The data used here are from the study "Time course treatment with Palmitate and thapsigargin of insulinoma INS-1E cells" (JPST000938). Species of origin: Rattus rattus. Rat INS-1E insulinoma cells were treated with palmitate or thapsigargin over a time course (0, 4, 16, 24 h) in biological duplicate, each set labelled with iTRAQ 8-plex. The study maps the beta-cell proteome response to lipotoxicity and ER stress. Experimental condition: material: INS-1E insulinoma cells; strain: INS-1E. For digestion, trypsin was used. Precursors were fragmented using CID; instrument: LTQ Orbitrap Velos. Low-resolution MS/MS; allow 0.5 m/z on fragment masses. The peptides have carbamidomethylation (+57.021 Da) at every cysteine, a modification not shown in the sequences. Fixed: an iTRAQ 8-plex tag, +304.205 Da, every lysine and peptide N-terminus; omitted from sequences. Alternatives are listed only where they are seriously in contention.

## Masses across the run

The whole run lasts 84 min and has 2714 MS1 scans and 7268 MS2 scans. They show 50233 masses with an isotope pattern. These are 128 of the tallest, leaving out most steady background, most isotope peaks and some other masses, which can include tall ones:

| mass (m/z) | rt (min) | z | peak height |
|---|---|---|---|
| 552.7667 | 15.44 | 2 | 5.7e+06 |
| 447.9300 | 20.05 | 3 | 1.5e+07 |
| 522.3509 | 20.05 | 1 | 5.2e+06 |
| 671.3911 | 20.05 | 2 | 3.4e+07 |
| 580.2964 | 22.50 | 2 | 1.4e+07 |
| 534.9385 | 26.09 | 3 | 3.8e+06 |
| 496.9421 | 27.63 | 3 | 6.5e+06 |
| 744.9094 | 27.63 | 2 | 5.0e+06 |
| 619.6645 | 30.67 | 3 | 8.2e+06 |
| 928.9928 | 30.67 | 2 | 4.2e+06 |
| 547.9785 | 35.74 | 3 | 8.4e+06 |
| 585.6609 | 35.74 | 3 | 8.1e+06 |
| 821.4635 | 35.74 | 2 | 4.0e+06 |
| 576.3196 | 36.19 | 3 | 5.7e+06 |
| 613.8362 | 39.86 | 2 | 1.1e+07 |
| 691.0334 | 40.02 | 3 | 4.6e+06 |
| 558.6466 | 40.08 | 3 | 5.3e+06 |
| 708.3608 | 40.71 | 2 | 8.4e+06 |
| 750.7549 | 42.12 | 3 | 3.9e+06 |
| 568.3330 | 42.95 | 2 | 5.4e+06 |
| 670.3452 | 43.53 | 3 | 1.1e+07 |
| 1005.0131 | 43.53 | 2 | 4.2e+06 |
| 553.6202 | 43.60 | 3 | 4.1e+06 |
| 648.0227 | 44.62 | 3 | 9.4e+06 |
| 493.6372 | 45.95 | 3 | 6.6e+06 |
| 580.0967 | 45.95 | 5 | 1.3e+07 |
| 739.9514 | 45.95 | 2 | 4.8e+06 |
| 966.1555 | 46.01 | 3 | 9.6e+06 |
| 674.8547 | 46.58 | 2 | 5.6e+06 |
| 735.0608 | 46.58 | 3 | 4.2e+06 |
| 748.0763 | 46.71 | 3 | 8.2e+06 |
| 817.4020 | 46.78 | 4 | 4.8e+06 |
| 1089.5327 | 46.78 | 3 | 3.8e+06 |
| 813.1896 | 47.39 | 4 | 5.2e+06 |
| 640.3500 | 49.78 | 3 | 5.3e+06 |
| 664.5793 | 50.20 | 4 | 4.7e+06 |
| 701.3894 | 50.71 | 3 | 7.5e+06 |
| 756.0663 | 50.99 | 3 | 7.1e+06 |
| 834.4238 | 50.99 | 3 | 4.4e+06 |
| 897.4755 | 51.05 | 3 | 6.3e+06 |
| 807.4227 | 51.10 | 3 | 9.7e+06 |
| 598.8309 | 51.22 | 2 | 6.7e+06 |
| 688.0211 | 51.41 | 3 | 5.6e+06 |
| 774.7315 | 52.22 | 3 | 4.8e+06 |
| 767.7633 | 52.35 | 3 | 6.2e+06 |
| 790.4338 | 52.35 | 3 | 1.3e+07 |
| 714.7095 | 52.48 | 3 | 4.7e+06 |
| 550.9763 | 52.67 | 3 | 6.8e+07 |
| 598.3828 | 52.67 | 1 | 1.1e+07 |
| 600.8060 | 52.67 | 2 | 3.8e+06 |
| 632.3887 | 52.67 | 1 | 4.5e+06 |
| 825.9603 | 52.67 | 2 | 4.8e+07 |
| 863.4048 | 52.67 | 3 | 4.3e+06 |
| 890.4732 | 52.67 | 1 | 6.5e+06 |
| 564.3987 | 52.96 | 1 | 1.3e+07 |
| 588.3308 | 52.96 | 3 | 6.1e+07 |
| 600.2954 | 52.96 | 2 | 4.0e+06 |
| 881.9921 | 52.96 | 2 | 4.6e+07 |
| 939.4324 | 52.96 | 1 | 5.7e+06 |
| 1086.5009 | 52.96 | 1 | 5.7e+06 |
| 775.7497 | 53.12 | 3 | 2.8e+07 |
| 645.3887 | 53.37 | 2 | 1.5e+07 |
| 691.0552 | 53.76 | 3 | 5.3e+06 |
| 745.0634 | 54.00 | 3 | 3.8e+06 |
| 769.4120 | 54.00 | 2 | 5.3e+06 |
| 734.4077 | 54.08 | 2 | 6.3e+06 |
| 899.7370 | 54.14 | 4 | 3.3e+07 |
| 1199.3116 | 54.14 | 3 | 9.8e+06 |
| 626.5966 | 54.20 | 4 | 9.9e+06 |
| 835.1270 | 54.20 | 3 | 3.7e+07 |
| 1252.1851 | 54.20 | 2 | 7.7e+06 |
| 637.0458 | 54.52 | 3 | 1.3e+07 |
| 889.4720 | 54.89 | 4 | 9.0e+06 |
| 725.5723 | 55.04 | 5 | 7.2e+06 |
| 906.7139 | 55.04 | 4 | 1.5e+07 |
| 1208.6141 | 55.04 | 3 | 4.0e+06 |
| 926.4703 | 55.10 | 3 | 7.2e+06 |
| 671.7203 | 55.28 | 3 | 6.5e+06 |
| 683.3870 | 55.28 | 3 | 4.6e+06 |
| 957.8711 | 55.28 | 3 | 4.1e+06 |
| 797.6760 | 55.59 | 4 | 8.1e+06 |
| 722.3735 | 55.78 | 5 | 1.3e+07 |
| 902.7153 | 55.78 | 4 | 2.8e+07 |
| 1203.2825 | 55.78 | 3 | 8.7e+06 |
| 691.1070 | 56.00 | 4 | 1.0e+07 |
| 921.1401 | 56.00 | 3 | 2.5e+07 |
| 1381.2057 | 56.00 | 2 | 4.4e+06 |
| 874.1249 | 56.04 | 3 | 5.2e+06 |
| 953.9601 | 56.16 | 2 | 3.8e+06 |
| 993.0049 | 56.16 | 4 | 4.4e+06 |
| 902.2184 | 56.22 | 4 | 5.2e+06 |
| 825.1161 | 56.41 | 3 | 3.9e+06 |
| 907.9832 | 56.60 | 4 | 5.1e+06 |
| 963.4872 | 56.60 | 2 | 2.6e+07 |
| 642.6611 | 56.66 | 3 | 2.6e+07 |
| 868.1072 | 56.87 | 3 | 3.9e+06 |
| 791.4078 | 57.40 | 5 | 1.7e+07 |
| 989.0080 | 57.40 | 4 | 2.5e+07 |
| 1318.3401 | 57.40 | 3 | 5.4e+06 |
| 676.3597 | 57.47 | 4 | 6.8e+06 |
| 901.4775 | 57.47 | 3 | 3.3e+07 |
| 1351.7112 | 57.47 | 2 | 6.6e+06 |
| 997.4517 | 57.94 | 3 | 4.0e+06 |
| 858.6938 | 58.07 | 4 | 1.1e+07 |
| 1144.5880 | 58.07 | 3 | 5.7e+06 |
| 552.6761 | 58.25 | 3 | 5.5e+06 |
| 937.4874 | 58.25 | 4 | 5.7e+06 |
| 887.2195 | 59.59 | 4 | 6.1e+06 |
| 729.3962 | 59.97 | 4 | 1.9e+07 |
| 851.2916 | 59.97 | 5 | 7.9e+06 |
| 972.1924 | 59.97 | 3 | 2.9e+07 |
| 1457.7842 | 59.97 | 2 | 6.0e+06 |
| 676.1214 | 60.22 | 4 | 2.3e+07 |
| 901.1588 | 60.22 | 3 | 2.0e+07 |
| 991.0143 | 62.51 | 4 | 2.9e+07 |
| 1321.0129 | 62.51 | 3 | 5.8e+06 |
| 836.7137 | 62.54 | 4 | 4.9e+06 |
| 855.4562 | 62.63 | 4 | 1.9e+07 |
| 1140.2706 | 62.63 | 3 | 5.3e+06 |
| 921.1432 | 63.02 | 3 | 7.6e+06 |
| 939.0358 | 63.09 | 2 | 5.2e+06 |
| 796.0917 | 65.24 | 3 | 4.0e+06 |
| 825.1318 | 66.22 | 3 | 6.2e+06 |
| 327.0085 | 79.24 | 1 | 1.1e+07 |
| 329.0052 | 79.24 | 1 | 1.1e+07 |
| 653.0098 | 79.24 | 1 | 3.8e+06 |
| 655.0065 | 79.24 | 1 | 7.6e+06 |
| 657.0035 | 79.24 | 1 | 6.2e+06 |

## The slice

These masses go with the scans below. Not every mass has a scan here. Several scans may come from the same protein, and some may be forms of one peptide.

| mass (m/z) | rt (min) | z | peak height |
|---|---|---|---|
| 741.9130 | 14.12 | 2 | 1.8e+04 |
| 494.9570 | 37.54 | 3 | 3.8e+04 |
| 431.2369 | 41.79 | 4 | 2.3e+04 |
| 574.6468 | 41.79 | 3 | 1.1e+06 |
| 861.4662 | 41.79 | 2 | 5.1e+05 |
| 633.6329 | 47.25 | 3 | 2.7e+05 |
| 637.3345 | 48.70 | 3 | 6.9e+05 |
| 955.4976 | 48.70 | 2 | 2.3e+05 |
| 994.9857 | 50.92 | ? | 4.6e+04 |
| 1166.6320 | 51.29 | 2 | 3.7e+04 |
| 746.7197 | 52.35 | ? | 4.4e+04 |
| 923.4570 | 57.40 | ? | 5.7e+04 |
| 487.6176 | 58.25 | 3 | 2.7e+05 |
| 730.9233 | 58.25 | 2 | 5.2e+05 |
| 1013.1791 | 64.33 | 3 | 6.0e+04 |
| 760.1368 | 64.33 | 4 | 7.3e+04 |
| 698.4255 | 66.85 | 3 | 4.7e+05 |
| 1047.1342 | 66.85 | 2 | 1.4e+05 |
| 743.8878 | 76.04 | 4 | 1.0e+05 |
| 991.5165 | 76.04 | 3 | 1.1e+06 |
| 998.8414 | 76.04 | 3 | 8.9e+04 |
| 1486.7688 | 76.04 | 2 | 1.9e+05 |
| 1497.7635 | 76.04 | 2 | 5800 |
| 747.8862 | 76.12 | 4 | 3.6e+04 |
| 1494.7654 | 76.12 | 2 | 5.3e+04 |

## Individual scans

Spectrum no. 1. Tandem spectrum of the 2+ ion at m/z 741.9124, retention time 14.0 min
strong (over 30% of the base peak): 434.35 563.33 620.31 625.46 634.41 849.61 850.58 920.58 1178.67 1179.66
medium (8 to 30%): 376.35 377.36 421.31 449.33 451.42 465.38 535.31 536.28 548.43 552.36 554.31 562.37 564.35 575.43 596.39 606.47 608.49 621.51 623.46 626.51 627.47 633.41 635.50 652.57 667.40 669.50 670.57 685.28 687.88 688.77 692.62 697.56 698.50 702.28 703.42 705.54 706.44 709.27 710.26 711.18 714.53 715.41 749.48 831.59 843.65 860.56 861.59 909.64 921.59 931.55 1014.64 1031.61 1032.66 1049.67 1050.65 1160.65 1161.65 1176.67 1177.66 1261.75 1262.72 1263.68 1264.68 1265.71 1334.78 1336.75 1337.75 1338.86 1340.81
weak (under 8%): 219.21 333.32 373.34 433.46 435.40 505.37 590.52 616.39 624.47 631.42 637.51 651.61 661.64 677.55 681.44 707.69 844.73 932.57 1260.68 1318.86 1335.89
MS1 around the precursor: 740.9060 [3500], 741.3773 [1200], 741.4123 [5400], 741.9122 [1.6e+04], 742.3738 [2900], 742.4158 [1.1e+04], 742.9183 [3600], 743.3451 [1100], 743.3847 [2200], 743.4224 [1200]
Fragment annotation:
433.46 → y1-H2O
434.35 → b1
435.40 → b1 M+1
451.42 → y1
535.31 → a2
552.36 → y2
563.33 → b2
564.35 → b2 M+1
606.47 → a3 or y3-NH3
616.39 → b3-H2O
623.46 → y3
624.47 → y3 M+1
634.41 → b3
635.50 → b3 M+1
831.59 → y5-H2O
849.61 → y5
850.58 → y5 M+1
860.56 → b5
861.59 → b5 M+1
920.58 → y6
921.59 → y6 M+1
931.55 → b6
932.57 → b6 M+1
1014.64 → b7-H2O
1031.61 → y7-H2O
1032.66 → b7 or y7-NH3
1049.67 → y7
1050.65 → y7 M+1
Ranking:
1) EEAPEATK [0.99]
From: Microtubule-associated protein 1B (Map1b, P15205, Rattus norvegicus)

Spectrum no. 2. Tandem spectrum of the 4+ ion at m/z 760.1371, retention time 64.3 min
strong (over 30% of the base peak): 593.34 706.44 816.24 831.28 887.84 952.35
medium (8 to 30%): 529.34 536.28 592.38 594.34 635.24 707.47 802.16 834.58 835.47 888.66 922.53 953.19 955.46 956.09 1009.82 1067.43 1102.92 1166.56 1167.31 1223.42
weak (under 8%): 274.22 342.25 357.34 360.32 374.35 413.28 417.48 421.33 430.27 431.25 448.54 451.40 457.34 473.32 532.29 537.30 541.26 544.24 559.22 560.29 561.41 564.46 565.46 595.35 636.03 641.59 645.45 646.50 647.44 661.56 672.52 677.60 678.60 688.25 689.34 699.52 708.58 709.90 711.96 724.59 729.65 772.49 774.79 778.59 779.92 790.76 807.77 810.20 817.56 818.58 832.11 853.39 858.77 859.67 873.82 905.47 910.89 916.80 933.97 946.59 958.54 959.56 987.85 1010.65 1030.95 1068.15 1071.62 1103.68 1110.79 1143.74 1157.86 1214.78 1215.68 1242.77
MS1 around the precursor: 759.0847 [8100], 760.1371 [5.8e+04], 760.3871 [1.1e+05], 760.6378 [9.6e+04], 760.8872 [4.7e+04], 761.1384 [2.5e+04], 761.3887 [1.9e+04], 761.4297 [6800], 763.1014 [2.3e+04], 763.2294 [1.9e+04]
Fragment annotation:
274.22 → y2
421.33 → y3
536.28 → y4
537.30 → y4 M+1
593.34 → y5
594.34 → y5 M+1
706.44 → y6
707.47 → y6 M+1
831.28 → b12^2+
834.58 → y7
887.84 → b13^2+
905.47 → y8
952.35 → b14^2+
1009.82 → b15^2+
1067.43 → b16^2+
1102.92 → b17^2+
1166.56 → b18^2+
1223.42 → b19^2+
Ranking:
1) FAGLSLM(ox)QLHELLEDDAQLGDM(ox)VR [0.99]
From: VPS37B subunit of ESCRT-I (Vps37b, D3ZU64, Rattus norvegicus)

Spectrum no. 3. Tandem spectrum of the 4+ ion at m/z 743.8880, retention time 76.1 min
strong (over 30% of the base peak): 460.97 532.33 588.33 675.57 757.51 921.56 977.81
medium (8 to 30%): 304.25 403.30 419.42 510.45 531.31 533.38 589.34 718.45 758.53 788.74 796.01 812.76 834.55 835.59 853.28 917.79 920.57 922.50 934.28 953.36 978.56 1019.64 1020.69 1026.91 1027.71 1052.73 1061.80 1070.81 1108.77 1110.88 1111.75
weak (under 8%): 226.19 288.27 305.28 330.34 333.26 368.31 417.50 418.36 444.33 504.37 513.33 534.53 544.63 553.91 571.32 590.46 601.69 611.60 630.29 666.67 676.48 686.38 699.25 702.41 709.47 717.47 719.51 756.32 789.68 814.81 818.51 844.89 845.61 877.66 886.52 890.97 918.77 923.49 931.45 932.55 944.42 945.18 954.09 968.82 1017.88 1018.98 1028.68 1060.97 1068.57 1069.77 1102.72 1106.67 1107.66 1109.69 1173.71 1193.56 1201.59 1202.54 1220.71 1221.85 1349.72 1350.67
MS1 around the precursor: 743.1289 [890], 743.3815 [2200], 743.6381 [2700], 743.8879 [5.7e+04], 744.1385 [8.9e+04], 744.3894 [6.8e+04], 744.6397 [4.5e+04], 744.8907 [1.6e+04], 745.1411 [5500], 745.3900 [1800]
Fragment annotation:
304.25 → y2
403.30 → y3
419.42 → b1
460.97 → b5^2+
504.37 → a2
510.45 → b6^2+
513.33 → y4-H2O
531.31 → y4
532.33 → b2
533.38 → b2 M+1
571.32 → y5-NH3
588.33 → y5
589.34 → y5 M+1
675.57 → b9^2+
717.47 → y6-H2O
718.45 → y6-NH3
719.51 → y6-NH3 M+1
757.51 → b4
758.53 → b4 M+1
788.74 → b11^2+
812.76 → y14^2+
834.55 → y7
835.59 → y7 M+1
853.28 → b12^2+
917.79 → b13^2+
920.57 → b5
921.56 → y8
922.50 → y8 M+1
934.28 → y16^2+
953.36 → b14^2+
977.81 → y17^2+
1019.64 → b6
1020.69 → b6 M+1
1026.91 → b15^2+ or y18^2+
1068.57 → y9
1106.67 → b7
1107.66 → b7 M+1
1108.77 → y19^2+
1110.88 → b17-H2O^2+
1220.71 → b8
1349.72 → b9
Ranking:
1) NLPQYVSNELLEEAFSVFGQVER [0.99]
From: Non-POU domain-containing octamer-binding protein (Nono, Q5FVM4, Rattus norvegicus)

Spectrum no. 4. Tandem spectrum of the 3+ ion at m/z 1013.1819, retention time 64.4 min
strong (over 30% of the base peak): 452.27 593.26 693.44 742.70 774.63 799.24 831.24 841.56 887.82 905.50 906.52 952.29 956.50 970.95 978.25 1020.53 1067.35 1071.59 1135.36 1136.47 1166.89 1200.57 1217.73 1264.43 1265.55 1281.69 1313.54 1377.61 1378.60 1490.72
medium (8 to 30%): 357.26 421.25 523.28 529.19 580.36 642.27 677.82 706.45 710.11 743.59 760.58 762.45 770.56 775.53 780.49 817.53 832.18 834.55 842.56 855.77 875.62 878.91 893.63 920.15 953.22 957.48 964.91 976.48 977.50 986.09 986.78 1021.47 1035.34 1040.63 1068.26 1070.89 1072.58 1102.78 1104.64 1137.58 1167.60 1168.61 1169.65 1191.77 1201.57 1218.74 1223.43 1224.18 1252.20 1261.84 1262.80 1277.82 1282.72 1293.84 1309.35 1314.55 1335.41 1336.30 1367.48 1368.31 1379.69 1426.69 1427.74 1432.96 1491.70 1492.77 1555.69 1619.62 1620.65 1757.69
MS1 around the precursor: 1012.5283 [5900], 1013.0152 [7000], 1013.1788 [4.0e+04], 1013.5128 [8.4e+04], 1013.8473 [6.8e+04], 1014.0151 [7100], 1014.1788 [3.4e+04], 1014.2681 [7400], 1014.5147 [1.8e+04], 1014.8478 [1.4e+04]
The same neutral mass as scan 2, in a different charge state and at about the same time. The peaks in common include scan 2's b17^2+, b18^2+, b19^2+, y3, y5, y6, y7 and y8.
Fragment annotation:
421.25 → y3
452.27 → b1
523.28 → b2
580.36 → b3
593.26 → y5
693.44 → b4
706.45 → y6
762.45 → b5-H2O
774.63 → b11^2+
780.49 → b5
831.24 → b12^2+
834.55 → y7
878.91 → y15^2+
887.82 → b13^2+
893.63 → b6
905.50 → y8
906.52 → y8 M+1
952.29 → b14^2+
1020.53 → y9
1021.47 → y9 M+1
1040.63 → b7
1067.35 → b16^2+
1102.78 → b17^2+
1135.36 → y10
1136.47 → y10 M+1
1166.89 → b18^2+
1168.61 → b8
1169.65 → b8 M+1
1223.43 → b19^2+
1264.43 → y11
1265.55 → y11 M+1
1281.69 → b9
1282.72 → b9 M+1
1293.84 → y23^2+
1309.35 → b21^2+
1377.61 → y12
1378.60 → y12 M+1
1490.72 → y13
1491.70 → y13 M+1
1619.62 → y14
1620.65 → y14 M+1
Ranking:
1) FAGLSLM(ox)QLHELLEDDAQLGDM(ox)VR [0.99]
From: VPS37B subunit of ESCRT-I (Vps37b, D3ZU64, Rattus norvegicus)

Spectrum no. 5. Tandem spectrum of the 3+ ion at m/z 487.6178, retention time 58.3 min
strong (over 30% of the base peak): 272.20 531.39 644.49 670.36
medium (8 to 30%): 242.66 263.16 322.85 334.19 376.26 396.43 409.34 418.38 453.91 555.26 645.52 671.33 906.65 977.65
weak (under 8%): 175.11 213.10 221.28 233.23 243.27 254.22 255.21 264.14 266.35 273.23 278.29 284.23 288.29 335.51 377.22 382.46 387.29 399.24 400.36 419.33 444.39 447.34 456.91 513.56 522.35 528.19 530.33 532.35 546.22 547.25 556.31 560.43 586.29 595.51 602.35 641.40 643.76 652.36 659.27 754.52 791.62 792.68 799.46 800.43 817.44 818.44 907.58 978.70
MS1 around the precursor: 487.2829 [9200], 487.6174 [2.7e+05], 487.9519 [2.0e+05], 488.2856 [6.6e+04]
Fragment annotation:
175.11 → y1
242.66 → y4^2+
272.20 → y2
278.29 → y5^2+
322.85 → b3^2+
387.29 → y3
396.43 → b4^2+
400.36 → y7-H2O^2+
409.34 → y7^2+
418.38 → b1
419.33 → b1 M+1
453.91 → b5^2+
456.91 → y8-H2O^2+
531.39 → b2
532.35 → b2 M+1
555.26 → y5
556.31 → y5 M+1
595.51 → b8^2+
644.49 → b3
645.52 → b3 M+1
670.36 → y6
671.33 → y6 M+1
791.62 → b4
792.68 → b4 M+1
799.46 → y7-H2O
800.43 → y7-H2O M+1
817.44 → y7
818.44 → y7 M+1
906.65 → b5
907.58 → b5 M+1
977.65 → b6
978.70 → b6 M+1
Ranking:
1) LLLFDAPDPR [0.99]
From: non-specific serine/threonine protein kinase (Cdc42bpg, D3Z837, Rattus norvegicus)

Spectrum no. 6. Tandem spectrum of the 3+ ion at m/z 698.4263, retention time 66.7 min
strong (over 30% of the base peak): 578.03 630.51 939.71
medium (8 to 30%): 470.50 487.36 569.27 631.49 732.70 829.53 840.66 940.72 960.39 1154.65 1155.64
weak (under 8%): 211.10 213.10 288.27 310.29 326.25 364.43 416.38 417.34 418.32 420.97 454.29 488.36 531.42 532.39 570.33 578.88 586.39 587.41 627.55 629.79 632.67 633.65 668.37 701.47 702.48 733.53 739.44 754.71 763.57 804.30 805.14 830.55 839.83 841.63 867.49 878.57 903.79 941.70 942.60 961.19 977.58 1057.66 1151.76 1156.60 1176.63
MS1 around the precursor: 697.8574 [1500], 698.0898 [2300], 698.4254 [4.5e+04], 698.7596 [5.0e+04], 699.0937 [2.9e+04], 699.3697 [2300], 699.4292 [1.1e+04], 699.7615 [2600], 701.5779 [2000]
Fragment annotation:
288.27 → y2
416.38 → y3
417.34 → y3 M+1
470.50 → b6^2+
487.36 → y4
488.36 → y4 M+1
531.42 → b2
532.39 → b2 M+1
578.03 → y10^2+
586.39 → y5
587.41 → y5 M+1
627.55 → y11^2+
630.51 → b3
631.49 → b3 M+1
701.47 → y6
702.48 → y6 M+1
732.70 → y13^2+
754.71 → b11^2+
829.53 → y7
840.66 → b5
841.63 → b5 M+1
903.79 → b14^2+
939.71 → b6
940.72 → b6 M+1
960.39 → b15^2+
1057.66 → y9
1151.76 → b8
1154.65 → y10
1155.64 → y10 M+1
Ranking:
1) LLVPLVPDLQDVAQLR [0.99]
From: Extended synaptotagmin-1 (Esyt1, Q9Z1X1, Rattus norvegicus)

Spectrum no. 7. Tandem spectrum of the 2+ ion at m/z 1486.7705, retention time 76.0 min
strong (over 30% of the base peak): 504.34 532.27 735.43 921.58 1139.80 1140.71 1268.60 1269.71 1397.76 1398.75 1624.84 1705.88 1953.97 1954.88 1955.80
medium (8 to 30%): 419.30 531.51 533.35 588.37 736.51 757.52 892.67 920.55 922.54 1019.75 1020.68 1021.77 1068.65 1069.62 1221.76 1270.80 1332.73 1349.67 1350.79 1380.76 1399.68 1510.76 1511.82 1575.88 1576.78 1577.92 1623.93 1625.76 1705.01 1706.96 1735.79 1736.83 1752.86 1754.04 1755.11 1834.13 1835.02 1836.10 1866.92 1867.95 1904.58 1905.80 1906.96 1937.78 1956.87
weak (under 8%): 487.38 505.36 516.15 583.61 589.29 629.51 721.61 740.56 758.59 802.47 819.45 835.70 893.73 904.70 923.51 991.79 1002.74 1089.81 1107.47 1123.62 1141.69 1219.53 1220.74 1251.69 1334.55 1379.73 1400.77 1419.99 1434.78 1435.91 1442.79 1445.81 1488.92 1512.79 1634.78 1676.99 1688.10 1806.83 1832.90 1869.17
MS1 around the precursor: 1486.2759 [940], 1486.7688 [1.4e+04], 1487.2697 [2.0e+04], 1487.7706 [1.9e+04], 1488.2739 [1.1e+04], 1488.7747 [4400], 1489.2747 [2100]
The same neutral mass as scan 3, at another charge and at about the same time. Shared peaks include that scan's b5, b6, b8, b9, y4, y5, y8 and y9.
Fragment annotation:
419.30 → b1
504.34 → a2
531.51 → y4
532.27 → b2
533.35 → b2 M+1
588.37 → y5
629.51 → b3
735.43 → y6
736.51 → y6 M+1
740.56 → b4-NH3
757.52 → b4
758.59 → b4 M+1
892.67 → a5
920.55 → b5
921.58 → y8
922.54 → y8 M+1
991.79 → a6
1002.74 → b6-NH3
1019.75 → b6
1020.68 → b6 M+1
1068.65 → y9
1069.62 → y9 M+1
1089.81 → b7-NH3
1139.80 → y10
1140.71 → y10 M+1
1220.74 → b8
1251.69 → y11-NH3
1268.60 → y11
1269.71 → y11 M+1
1332.73 → b9-NH3
1349.67 → b9
1350.79 → b9 M+1
1379.73 → y12-H2O
1380.76 → y12-NH3
1397.76 → y12
1398.75 → y12 M+1
1434.78 → a10
1445.81 → b10-NH3
1510.76 → y13
1575.88 → b11
1576.78 → b11 M+1
1623.93 → y14
1676.99 → a12
1688.10 → b12-NH3
1705.01 → b12
1752.86 → y15
1834.13 → b13
1835.02 → b13 M+1
1866.92 → y16
1867.95 → y16 M+1
1953.97 → y17
Ranking:
1) NLPQYVSNELLEEAFSVFGQVER [0.99]
From: Non-POU domain-containing octamer-binding protein (Nono, Q5FVM4, Rattus norvegicus)

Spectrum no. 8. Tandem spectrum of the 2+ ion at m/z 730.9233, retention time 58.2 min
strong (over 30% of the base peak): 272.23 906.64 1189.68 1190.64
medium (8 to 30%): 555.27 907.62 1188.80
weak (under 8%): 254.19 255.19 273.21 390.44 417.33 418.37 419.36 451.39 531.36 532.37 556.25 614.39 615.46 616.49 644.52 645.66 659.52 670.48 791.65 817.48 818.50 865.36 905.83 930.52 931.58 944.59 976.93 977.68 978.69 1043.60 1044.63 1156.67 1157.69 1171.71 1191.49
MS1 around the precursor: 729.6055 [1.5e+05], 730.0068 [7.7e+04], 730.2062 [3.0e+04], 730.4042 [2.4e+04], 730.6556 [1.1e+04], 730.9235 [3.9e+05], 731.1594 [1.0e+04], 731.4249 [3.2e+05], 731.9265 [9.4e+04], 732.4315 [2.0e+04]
The same neutral mass as scan 5, in a different charge state and at about the same time. Recurring here: that scan's b2, b3, b4, b5, b6, y2, y5 and y7.
Fragment annotation:
254.19 → y2-H2O
272.23 → y2
418.37 → b1
419.36 → b1 M+1
531.36 → b2
532.37 → b2 M+1
555.27 → y5
556.25 → y5 M+1
644.52 → b3
645.66 → b3 M+1
791.65 → b4
817.48 → y7
818.50 → y7 M+1
906.64 → b5
907.62 → b5 M+1
930.52 → y8
931.58 → y8 M+1
977.68 → b6
978.69 → b6 M+1
1043.60 → y9
1044.63 → y9 M+1
1171.71 → b8-H2O
1189.68 → b8
1190.64 → b8 M+1
Ranking:
1) LLLFDAPDPR [0.99]
From: non-specific serine/threonine protein kinase (Cdc42bpg, D3Z837, Rattus norvegicus)

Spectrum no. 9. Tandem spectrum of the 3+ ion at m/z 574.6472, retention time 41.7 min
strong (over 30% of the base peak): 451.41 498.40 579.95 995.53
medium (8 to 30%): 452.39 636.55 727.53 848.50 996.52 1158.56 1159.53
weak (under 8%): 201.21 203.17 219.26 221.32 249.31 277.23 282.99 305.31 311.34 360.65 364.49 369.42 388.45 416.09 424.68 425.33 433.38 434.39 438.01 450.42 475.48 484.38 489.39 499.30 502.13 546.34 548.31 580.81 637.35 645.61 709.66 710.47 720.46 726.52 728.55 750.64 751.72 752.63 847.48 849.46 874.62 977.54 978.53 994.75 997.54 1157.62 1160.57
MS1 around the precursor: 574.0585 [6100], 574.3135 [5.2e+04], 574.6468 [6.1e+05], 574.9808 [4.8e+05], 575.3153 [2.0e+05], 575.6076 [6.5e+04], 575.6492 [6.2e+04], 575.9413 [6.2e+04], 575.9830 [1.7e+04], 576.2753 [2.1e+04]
Fragment annotation:
282.99 → y2^2+
364.49 → y3^2+
424.68 → b5^2+
438.01 → y4^2+
451.41 → y1
452.39 → y1 M+1
489.39 → b6-H2O^2+
498.40 → b6^2+
579.95 → b7^2+
636.55 → b8^2+ or y8-H2O^2+
720.46 → b4
727.53 → y3
728.55 → y3 M+1
848.50 → b5
849.46 → b5 M+1
874.62 → y4
995.53 → b6
996.52 → b6 M+1
1158.56 → b7
1159.53 → b7 M+1
Ranking:
1) QDGDQFYIK [0.99]
From: Cellular retinoic acid-binding protein 1 (Crabp1, P62966, Rattus norvegicus)

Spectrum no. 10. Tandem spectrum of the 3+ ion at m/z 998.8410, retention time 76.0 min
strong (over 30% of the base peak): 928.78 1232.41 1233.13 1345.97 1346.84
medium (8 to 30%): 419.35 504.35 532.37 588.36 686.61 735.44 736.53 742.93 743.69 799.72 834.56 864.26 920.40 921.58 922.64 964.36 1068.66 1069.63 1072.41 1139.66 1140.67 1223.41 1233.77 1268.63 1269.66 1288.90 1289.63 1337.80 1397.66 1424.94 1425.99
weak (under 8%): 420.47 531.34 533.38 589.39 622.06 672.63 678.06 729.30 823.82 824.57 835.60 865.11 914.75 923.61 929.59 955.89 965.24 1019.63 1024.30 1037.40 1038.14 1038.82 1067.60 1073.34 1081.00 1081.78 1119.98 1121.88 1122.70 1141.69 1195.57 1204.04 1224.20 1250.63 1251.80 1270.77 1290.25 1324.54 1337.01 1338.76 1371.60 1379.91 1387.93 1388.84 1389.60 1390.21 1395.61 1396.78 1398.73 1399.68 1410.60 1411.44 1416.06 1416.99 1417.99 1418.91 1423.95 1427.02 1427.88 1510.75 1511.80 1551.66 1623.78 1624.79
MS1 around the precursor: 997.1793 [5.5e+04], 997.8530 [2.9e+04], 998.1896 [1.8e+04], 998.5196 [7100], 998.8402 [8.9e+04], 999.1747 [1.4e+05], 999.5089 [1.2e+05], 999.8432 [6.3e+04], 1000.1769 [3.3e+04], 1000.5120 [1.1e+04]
Compared with scan 7, this peptide measures about 21.97 Da heavier. Recurring here: that scan's y5, y6, y8, y9, y10, y11, y12 and y13.
Fragment annotation:
419.35 → b1
420.47 → b1 M+1
504.35 → a2
531.34 → y4
532.37 → b2
533.38 → b2 M+1
588.36 → y5
589.39 → y5 M+1
686.61 → b9^2+
735.44 → y6
736.53 → y6 M+1
742.93 → b10^2+
799.72 → b11^2+
834.56 → y7
835.60 → y7 M+1
864.26 → b12^2+
921.58 → y8
922.64 → y8 M+1
928.78 → b13^2+
964.36 → b14^2+
1019.63 → b6
1068.66 → y9
1069.63 → y9 M+1
1139.66 → y10
1140.67 → y10 M+1
1232.41 → y21^2+
1250.63 → y11-H2O
1268.63 → y11
1269.66 → y11 M+1
1288.90 → y22^2+
1345.97 → b21^2+
1397.66 → y12
1398.73 → y12 M+1
1510.75 → y13
1511.80 → y13 M+1
Ranking:
1) NLPQYVSNELLEEAFSVFGQVER with a sodium ion in place of a proton (+21.982 Da); the site is not settled [0.90]
From: Non-POU domain-containing octamer-binding protein (Nono, Q5FVM4, Rattus norvegicus)

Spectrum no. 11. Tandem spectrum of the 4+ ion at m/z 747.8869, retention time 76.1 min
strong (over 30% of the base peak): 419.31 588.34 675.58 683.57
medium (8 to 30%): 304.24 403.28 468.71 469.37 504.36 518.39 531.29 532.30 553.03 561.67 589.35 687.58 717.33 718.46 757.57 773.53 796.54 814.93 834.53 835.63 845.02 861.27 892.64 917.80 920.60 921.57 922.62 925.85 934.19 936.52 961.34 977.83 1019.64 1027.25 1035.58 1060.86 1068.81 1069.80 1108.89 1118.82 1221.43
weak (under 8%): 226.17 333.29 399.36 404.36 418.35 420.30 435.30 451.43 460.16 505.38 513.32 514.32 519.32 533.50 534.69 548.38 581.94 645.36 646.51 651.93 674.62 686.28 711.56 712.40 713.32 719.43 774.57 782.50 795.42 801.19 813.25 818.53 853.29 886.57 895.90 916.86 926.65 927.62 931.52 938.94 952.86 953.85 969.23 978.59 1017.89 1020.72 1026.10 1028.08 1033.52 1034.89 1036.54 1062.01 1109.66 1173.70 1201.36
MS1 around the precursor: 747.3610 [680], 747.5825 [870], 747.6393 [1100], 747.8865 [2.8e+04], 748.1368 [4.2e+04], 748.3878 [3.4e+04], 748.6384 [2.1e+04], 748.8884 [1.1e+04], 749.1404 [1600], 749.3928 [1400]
Relative to scan 7, this peptide measures about 15.99 Da heavier. The peaks in common include scan 7's b1, y4, y5 and y8. Moved by the same mass: scan 7's b3 to 645.36, b4 to 773.53, b5 to 936.52, b6 to 1035.58.
Fragment annotation:
304.24 → y2
403.28 → y3
404.36 → y3 M+1
419.31 → b1
420.30 → b1 M+1
504.36 → a2
513.32 → y4-H2O
531.29 → y4
588.34 → y5
589.35 → y5 M+1
645.36 → b3
683.57 → b9^2+
718.46 → y6-NH3
719.43 → y6-NH3 M+1
773.53 → b4
774.57 → b4 M+1
796.54 → b11^2+
834.53 → y7
835.63 → y7 M+1
861.27 → b12^2+
921.57 → y8
922.62 → y8 M+1
934.19 → y16^2+
936.52 → b5
961.34 → b14^2+
977.83 → y17^2+
1027.25 → y18^2+
1035.58 → b6
1036.54 → b6 M+1
1108.89 → y19^2+
1118.82 → b17-H2O^2+
Ranking:
1) NLP(ox)QYVSNELLEEAFSVFGQVER [0.70]
2) something unlisted [0.30]
From: Non-POU domain-containing octamer-binding protein (Nono, Q5FVM4, Rattus norvegicus), if the peptide is right

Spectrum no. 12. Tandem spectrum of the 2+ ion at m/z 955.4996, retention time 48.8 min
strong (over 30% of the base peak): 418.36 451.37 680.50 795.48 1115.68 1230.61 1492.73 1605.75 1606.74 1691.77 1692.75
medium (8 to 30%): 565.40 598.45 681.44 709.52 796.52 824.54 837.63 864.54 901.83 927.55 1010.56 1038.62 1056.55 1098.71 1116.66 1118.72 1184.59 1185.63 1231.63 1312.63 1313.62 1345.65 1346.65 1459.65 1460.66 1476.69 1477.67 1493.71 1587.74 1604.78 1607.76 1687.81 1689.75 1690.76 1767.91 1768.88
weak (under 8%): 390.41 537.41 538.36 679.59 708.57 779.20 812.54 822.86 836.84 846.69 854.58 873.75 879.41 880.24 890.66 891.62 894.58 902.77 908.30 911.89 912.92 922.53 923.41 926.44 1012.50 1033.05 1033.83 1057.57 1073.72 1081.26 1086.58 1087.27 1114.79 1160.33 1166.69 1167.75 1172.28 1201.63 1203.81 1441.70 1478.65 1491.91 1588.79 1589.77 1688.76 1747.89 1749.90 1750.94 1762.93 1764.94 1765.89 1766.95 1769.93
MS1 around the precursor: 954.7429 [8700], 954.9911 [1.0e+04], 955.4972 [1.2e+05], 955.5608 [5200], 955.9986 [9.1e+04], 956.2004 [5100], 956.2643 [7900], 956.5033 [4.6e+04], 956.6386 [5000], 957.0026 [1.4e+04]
Fragment annotation:
390.41 → a1
418.36 → b1
451.37 → y1
537.41 → a2
565.40 → b2
598.45 → y2
680.50 → b3
681.44 → b3 M+1
709.52 → y3-NH3
795.48 → b4
796.52 → b4 M+1
854.58 → y4
1038.62 → b6-H2O
1056.55 → b6
1057.57 → b6 M+1
1115.68 → y6
1116.66 → y6 M+1
1166.69 → b7-H2O
1167.75 → b7-H2O M+1
1184.59 → b7
1185.63 → b7 M+1
1230.61 → y7
1231.63 → y7 M+1
1312.63 → b8
1313.62 → b8 M+1
1345.65 → y8
1346.65 → y8 M+1
1441.70 → b9-H2O
1459.65 → b9
1460.66 → b9 M+1
1492.73 → y9
1493.71 → y9 M+1
Ranking:
1) LFDDCTQQFK [0.99]
From: Serine/threonine-protein phosphatase 2A 56 kDa regulatory subunit (Ppp2r5c, A0A8I6A0C3, Rattus norvegicus)

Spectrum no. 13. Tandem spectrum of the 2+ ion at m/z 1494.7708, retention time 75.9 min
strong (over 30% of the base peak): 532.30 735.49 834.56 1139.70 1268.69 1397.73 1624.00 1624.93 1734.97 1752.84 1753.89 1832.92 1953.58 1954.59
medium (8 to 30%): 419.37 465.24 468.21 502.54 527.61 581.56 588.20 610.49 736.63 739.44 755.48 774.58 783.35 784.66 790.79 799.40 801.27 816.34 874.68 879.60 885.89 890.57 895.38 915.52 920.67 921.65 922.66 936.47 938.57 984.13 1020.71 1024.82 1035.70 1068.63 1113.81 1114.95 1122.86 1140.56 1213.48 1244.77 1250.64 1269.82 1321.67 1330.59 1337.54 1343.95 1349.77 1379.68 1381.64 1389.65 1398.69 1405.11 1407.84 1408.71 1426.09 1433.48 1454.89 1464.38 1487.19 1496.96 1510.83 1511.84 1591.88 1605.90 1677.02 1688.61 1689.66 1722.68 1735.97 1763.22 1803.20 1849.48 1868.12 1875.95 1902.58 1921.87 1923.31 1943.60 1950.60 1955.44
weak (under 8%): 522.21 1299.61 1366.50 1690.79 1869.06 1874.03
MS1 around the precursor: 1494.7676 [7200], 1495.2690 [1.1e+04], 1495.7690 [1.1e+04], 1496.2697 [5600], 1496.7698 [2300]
Relative to scan 7, the neutral mass is about 16.00 Da heavier. Shared peaks include that scan's y8, y9, y10, y11, y12, y13, y14 and y15. Shifted by that mass: that scan's b5 to 936.47, b6 to 1035.70, b11 to 1591.88.
Fragment annotation:
419.37 → b1
532.30 → b2
588.20 → y5
735.49 → y6
736.63 → y6 M+1
755.48 → b4-H2O
834.56 → y7
921.65 → y8
936.47 → b5
1035.70 → b6
1068.63 → y9
1122.86 → b7
1139.70 → y10
1140.56 → y10 M+1
1268.69 → y11
1269.82 → y11 M+1
1397.73 → y12
1398.69 → y12 M+1
1510.83 → y13
1591.88 → b11
1605.90 → y14-H2O
1624.00 → y14
1624.93 → y14 M+1
1752.84 → y15
1753.89 → y15 M+1
1832.92 → b13-NH3
Ranking:
1) NLP(ox)QYVSNELLEEAFSVFGQVER [0.70]
2) something unlisted [0.30]
From: Non-POU domain-containing octamer-binding protein (Nono, Q5FVM4, Rattus norvegicus), if the peptide is right

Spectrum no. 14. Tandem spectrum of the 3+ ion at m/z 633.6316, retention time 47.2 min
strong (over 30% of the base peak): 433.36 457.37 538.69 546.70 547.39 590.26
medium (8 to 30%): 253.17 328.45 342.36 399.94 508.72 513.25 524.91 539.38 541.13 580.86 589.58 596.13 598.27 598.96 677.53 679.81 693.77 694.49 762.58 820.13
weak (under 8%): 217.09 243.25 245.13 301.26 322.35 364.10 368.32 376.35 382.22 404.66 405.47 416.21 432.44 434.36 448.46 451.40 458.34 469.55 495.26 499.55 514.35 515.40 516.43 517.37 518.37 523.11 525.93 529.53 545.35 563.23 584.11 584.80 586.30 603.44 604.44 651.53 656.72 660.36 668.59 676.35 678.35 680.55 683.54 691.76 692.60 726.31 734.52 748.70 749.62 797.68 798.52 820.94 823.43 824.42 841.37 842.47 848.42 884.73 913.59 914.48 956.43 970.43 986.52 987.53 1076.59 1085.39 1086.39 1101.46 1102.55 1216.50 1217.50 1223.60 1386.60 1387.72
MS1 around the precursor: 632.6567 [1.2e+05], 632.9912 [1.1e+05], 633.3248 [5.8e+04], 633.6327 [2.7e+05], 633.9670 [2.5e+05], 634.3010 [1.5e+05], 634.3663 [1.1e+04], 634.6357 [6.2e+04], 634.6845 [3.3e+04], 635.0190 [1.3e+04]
Fragment annotation:
243.25 → y2-H2O
342.36 → b3^2+
399.94 → b4^2+
433.36 → b1
434.36 → b1 M+1
457.37 → b5^2+
495.26 → y4-H2O
508.72 → b9^3+
513.25 → y4
514.35 → y4 M+1
518.37 → a2
538.69 → b6^2+
546.70 → b2
547.39 → b10^3+
590.26 → b11^3+
676.35 → y5
677.53 → y10^2+
683.54 → b3
693.77 → b8^2+
762.58 → b9^2+
820.13 → b10^2+
823.43 → y6
824.42 → y6 M+1
913.59 → b5
914.48 → b5 M+1
986.52 → y7
1076.59 → b6
1101.46 → y8
1102.55 → y8 M+1
1216.50 → y9
1217.50 → y9 M+1
1223.60 → b7
1386.60 → b8
1387.72 → b8 M+1
Ranking:
1) QLHDDYFYHDEL [0.99]
From: Reticulocalbin-2 (Rcn2, Q62703, Rattus norvegicus)

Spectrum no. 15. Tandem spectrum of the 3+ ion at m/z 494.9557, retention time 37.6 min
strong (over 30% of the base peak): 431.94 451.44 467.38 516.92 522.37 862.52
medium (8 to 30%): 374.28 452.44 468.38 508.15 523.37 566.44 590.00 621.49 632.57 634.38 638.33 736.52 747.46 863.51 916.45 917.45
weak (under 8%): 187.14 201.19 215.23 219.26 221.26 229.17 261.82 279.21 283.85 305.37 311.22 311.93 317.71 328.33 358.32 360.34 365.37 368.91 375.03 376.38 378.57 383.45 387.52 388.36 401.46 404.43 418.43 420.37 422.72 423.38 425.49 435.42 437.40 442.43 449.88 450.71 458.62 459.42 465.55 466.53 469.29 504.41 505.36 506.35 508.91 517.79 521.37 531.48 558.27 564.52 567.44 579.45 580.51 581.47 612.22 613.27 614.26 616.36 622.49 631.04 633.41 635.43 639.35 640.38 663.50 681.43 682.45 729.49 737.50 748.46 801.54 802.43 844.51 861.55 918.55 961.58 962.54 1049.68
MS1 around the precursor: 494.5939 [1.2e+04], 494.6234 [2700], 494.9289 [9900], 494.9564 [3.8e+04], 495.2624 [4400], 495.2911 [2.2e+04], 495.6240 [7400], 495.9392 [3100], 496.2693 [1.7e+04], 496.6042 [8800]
Fragment annotation:
368.91 → y4^2+
374.28 → b4^2+
376.38 → b1
425.49 → y5^2+
431.94 → b5^2+
451.44 → y1
452.44 → y1 M+1
516.92 → b7^2+
522.37 → y2
523.37 → y2 M+1
621.49 → y3
622.49 → y3 M+1
634.38 → b3
635.43 → b3 M+1
736.52 → y4
737.50 → y4 M+1
747.46 → b4
748.46 → b4 M+1
844.51 → b5-H2O
862.52 → b5
863.51 → b5 M+1
961.58 → b6
962.54 → b6 M+1
Ranking:
1) AEEIDVAK [0.99]
From: Microtubule-associated protein 1B (Map1b, P15205, Rattus norvegicus)

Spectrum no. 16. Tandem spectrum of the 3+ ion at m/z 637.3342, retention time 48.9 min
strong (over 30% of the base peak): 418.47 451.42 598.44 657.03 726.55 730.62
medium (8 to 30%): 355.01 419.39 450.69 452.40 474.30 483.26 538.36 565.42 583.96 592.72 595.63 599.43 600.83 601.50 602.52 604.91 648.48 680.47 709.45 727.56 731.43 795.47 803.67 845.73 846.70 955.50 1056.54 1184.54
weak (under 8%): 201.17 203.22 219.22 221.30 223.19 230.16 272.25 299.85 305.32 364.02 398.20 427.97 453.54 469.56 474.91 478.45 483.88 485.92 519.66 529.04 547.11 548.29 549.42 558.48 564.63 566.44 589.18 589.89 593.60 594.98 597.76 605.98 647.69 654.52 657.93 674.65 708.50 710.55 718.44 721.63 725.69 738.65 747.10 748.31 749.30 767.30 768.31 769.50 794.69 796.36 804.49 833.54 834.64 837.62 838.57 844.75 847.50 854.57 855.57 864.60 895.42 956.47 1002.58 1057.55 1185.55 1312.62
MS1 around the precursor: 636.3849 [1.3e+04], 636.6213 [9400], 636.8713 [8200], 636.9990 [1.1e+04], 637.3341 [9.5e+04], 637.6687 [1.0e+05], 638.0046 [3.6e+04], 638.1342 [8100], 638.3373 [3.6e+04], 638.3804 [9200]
The same neutral mass as scan 12, at another charge and at about the same time. The peaks in common include scan 12's b3, b4, b6, b7, b8, y1, y2 and y4.
Fragment annotation:
418.47 → b1
419.39 → b1 M+1
451.42 → y1
452.40 → y1 M+1
558.48 → y6^2+
565.42 → b2
566.44 → b2 M+1
583.96 → b7-H2O^2+
592.72 → b7^2+
598.44 → y2
599.43 → y2 M+1
657.03 → b8^2+
680.47 → b3
708.50 → y3-H2O
709.45 → y3-NH3
710.55 → y3-NH3 M+1
726.55 → y3
727.56 → y3 M+1
730.62 → b9^2+
747.10 → y9^2+
795.47 → b4
796.36 → b4 M+1
854.57 → y4
855.57 → y4 M+1
955.50 → b5
956.47 → b5 M+1
1056.54 → b6
1057.55 → b6 M+1
1184.54 → b7
1185.55 → b7 M+1
1312.62 → b8
Ranking:
1) LFDDCTQQFK [0.99]
From: Serine/threonine-protein phosphatase 2A 56 kDa regulatory subunit (Ppp2r5c, A0A8I6A0C3, Rattus norvegicus)

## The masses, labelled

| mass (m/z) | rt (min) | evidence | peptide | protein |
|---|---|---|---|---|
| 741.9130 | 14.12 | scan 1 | EEAPEATK | Map1b |
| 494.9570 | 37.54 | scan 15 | AEEIDVAK | Map1b |
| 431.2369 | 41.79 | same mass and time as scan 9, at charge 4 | QDGDQFYIK | Crabp1 |
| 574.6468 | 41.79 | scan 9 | QDGDQFYIK | Crabp1 |
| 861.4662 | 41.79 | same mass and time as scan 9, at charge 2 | QDGDQFYIK | Crabp1 |
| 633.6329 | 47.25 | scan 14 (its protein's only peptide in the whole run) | QLHDDYFYHDEL | Rcn2 (rests on one peptide) |
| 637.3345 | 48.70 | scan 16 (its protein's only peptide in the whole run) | LFDDCTQQFK | Ppp2r5c (rests on one peptide) |
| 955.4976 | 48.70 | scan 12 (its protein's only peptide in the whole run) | LFDDCTQQFK | Ppp2r5c (rests on one peptide) |
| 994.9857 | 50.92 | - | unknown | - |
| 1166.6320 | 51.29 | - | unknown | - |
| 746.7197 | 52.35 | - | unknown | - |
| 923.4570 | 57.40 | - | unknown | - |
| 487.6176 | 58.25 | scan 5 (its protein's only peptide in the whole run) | LLLFDAPDPR | Cdc42bpg (rests on one peptide) |
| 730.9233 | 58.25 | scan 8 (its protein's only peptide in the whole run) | LLLFDAPDPR | Cdc42bpg (rests on one peptide) |
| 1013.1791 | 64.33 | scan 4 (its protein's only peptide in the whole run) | FAGLSLM(ox)QLHELLEDDAQLGDM(ox)VR | Vps37b (rests on one peptide) |
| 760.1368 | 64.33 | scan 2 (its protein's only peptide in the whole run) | FAGLSLM(ox)QLHELLEDDAQLGDM(ox)VR | Vps37b (rests on one peptide) |
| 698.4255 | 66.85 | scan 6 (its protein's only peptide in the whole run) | LLVPLVPDLQDVAQLR | Esyt1 (rests on one peptide) |
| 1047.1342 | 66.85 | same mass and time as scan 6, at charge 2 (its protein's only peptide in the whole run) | LLVPLVPDLQDVAQLR | Esyt1 (rests on one peptide) |
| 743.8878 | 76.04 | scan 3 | NLPQYVSNELLEEAFSVFGQVER | Nono |
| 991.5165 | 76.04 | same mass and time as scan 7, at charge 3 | NLPQYVSNELLEEAFSVFGQVER | Nono |
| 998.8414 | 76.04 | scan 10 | NLPQYVSNELLEEAFSVFGQVER plus a sodium ion in place of a proton (+21.982 Da), site not determined | Nono |
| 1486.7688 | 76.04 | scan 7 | NLPQYVSNELLEEAFSVFGQVER | Nono |
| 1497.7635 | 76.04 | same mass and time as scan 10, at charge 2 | NLPQYVSNELLEEAFSVFGQVER with a sodium ion in place of a proton (+21.982 Da); the site is not settled | Nono |
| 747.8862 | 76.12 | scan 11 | NLP(ox)QYVSNELLEEAFSVFGQVER (uncertain) | Nono, if the peptide is right |
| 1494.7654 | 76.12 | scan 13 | NLP(ox)QYVSNELLEEAFSVFGQVER (uncertain) | Nono, if the peptide is right |

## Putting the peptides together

- Scans 1 and 15: 2 peptides of Microtubule-associated protein 1B (Map1b, P15205, Rattus norvegicus). These scans cover residues 563-570 and 838-845 of its 2461 residues.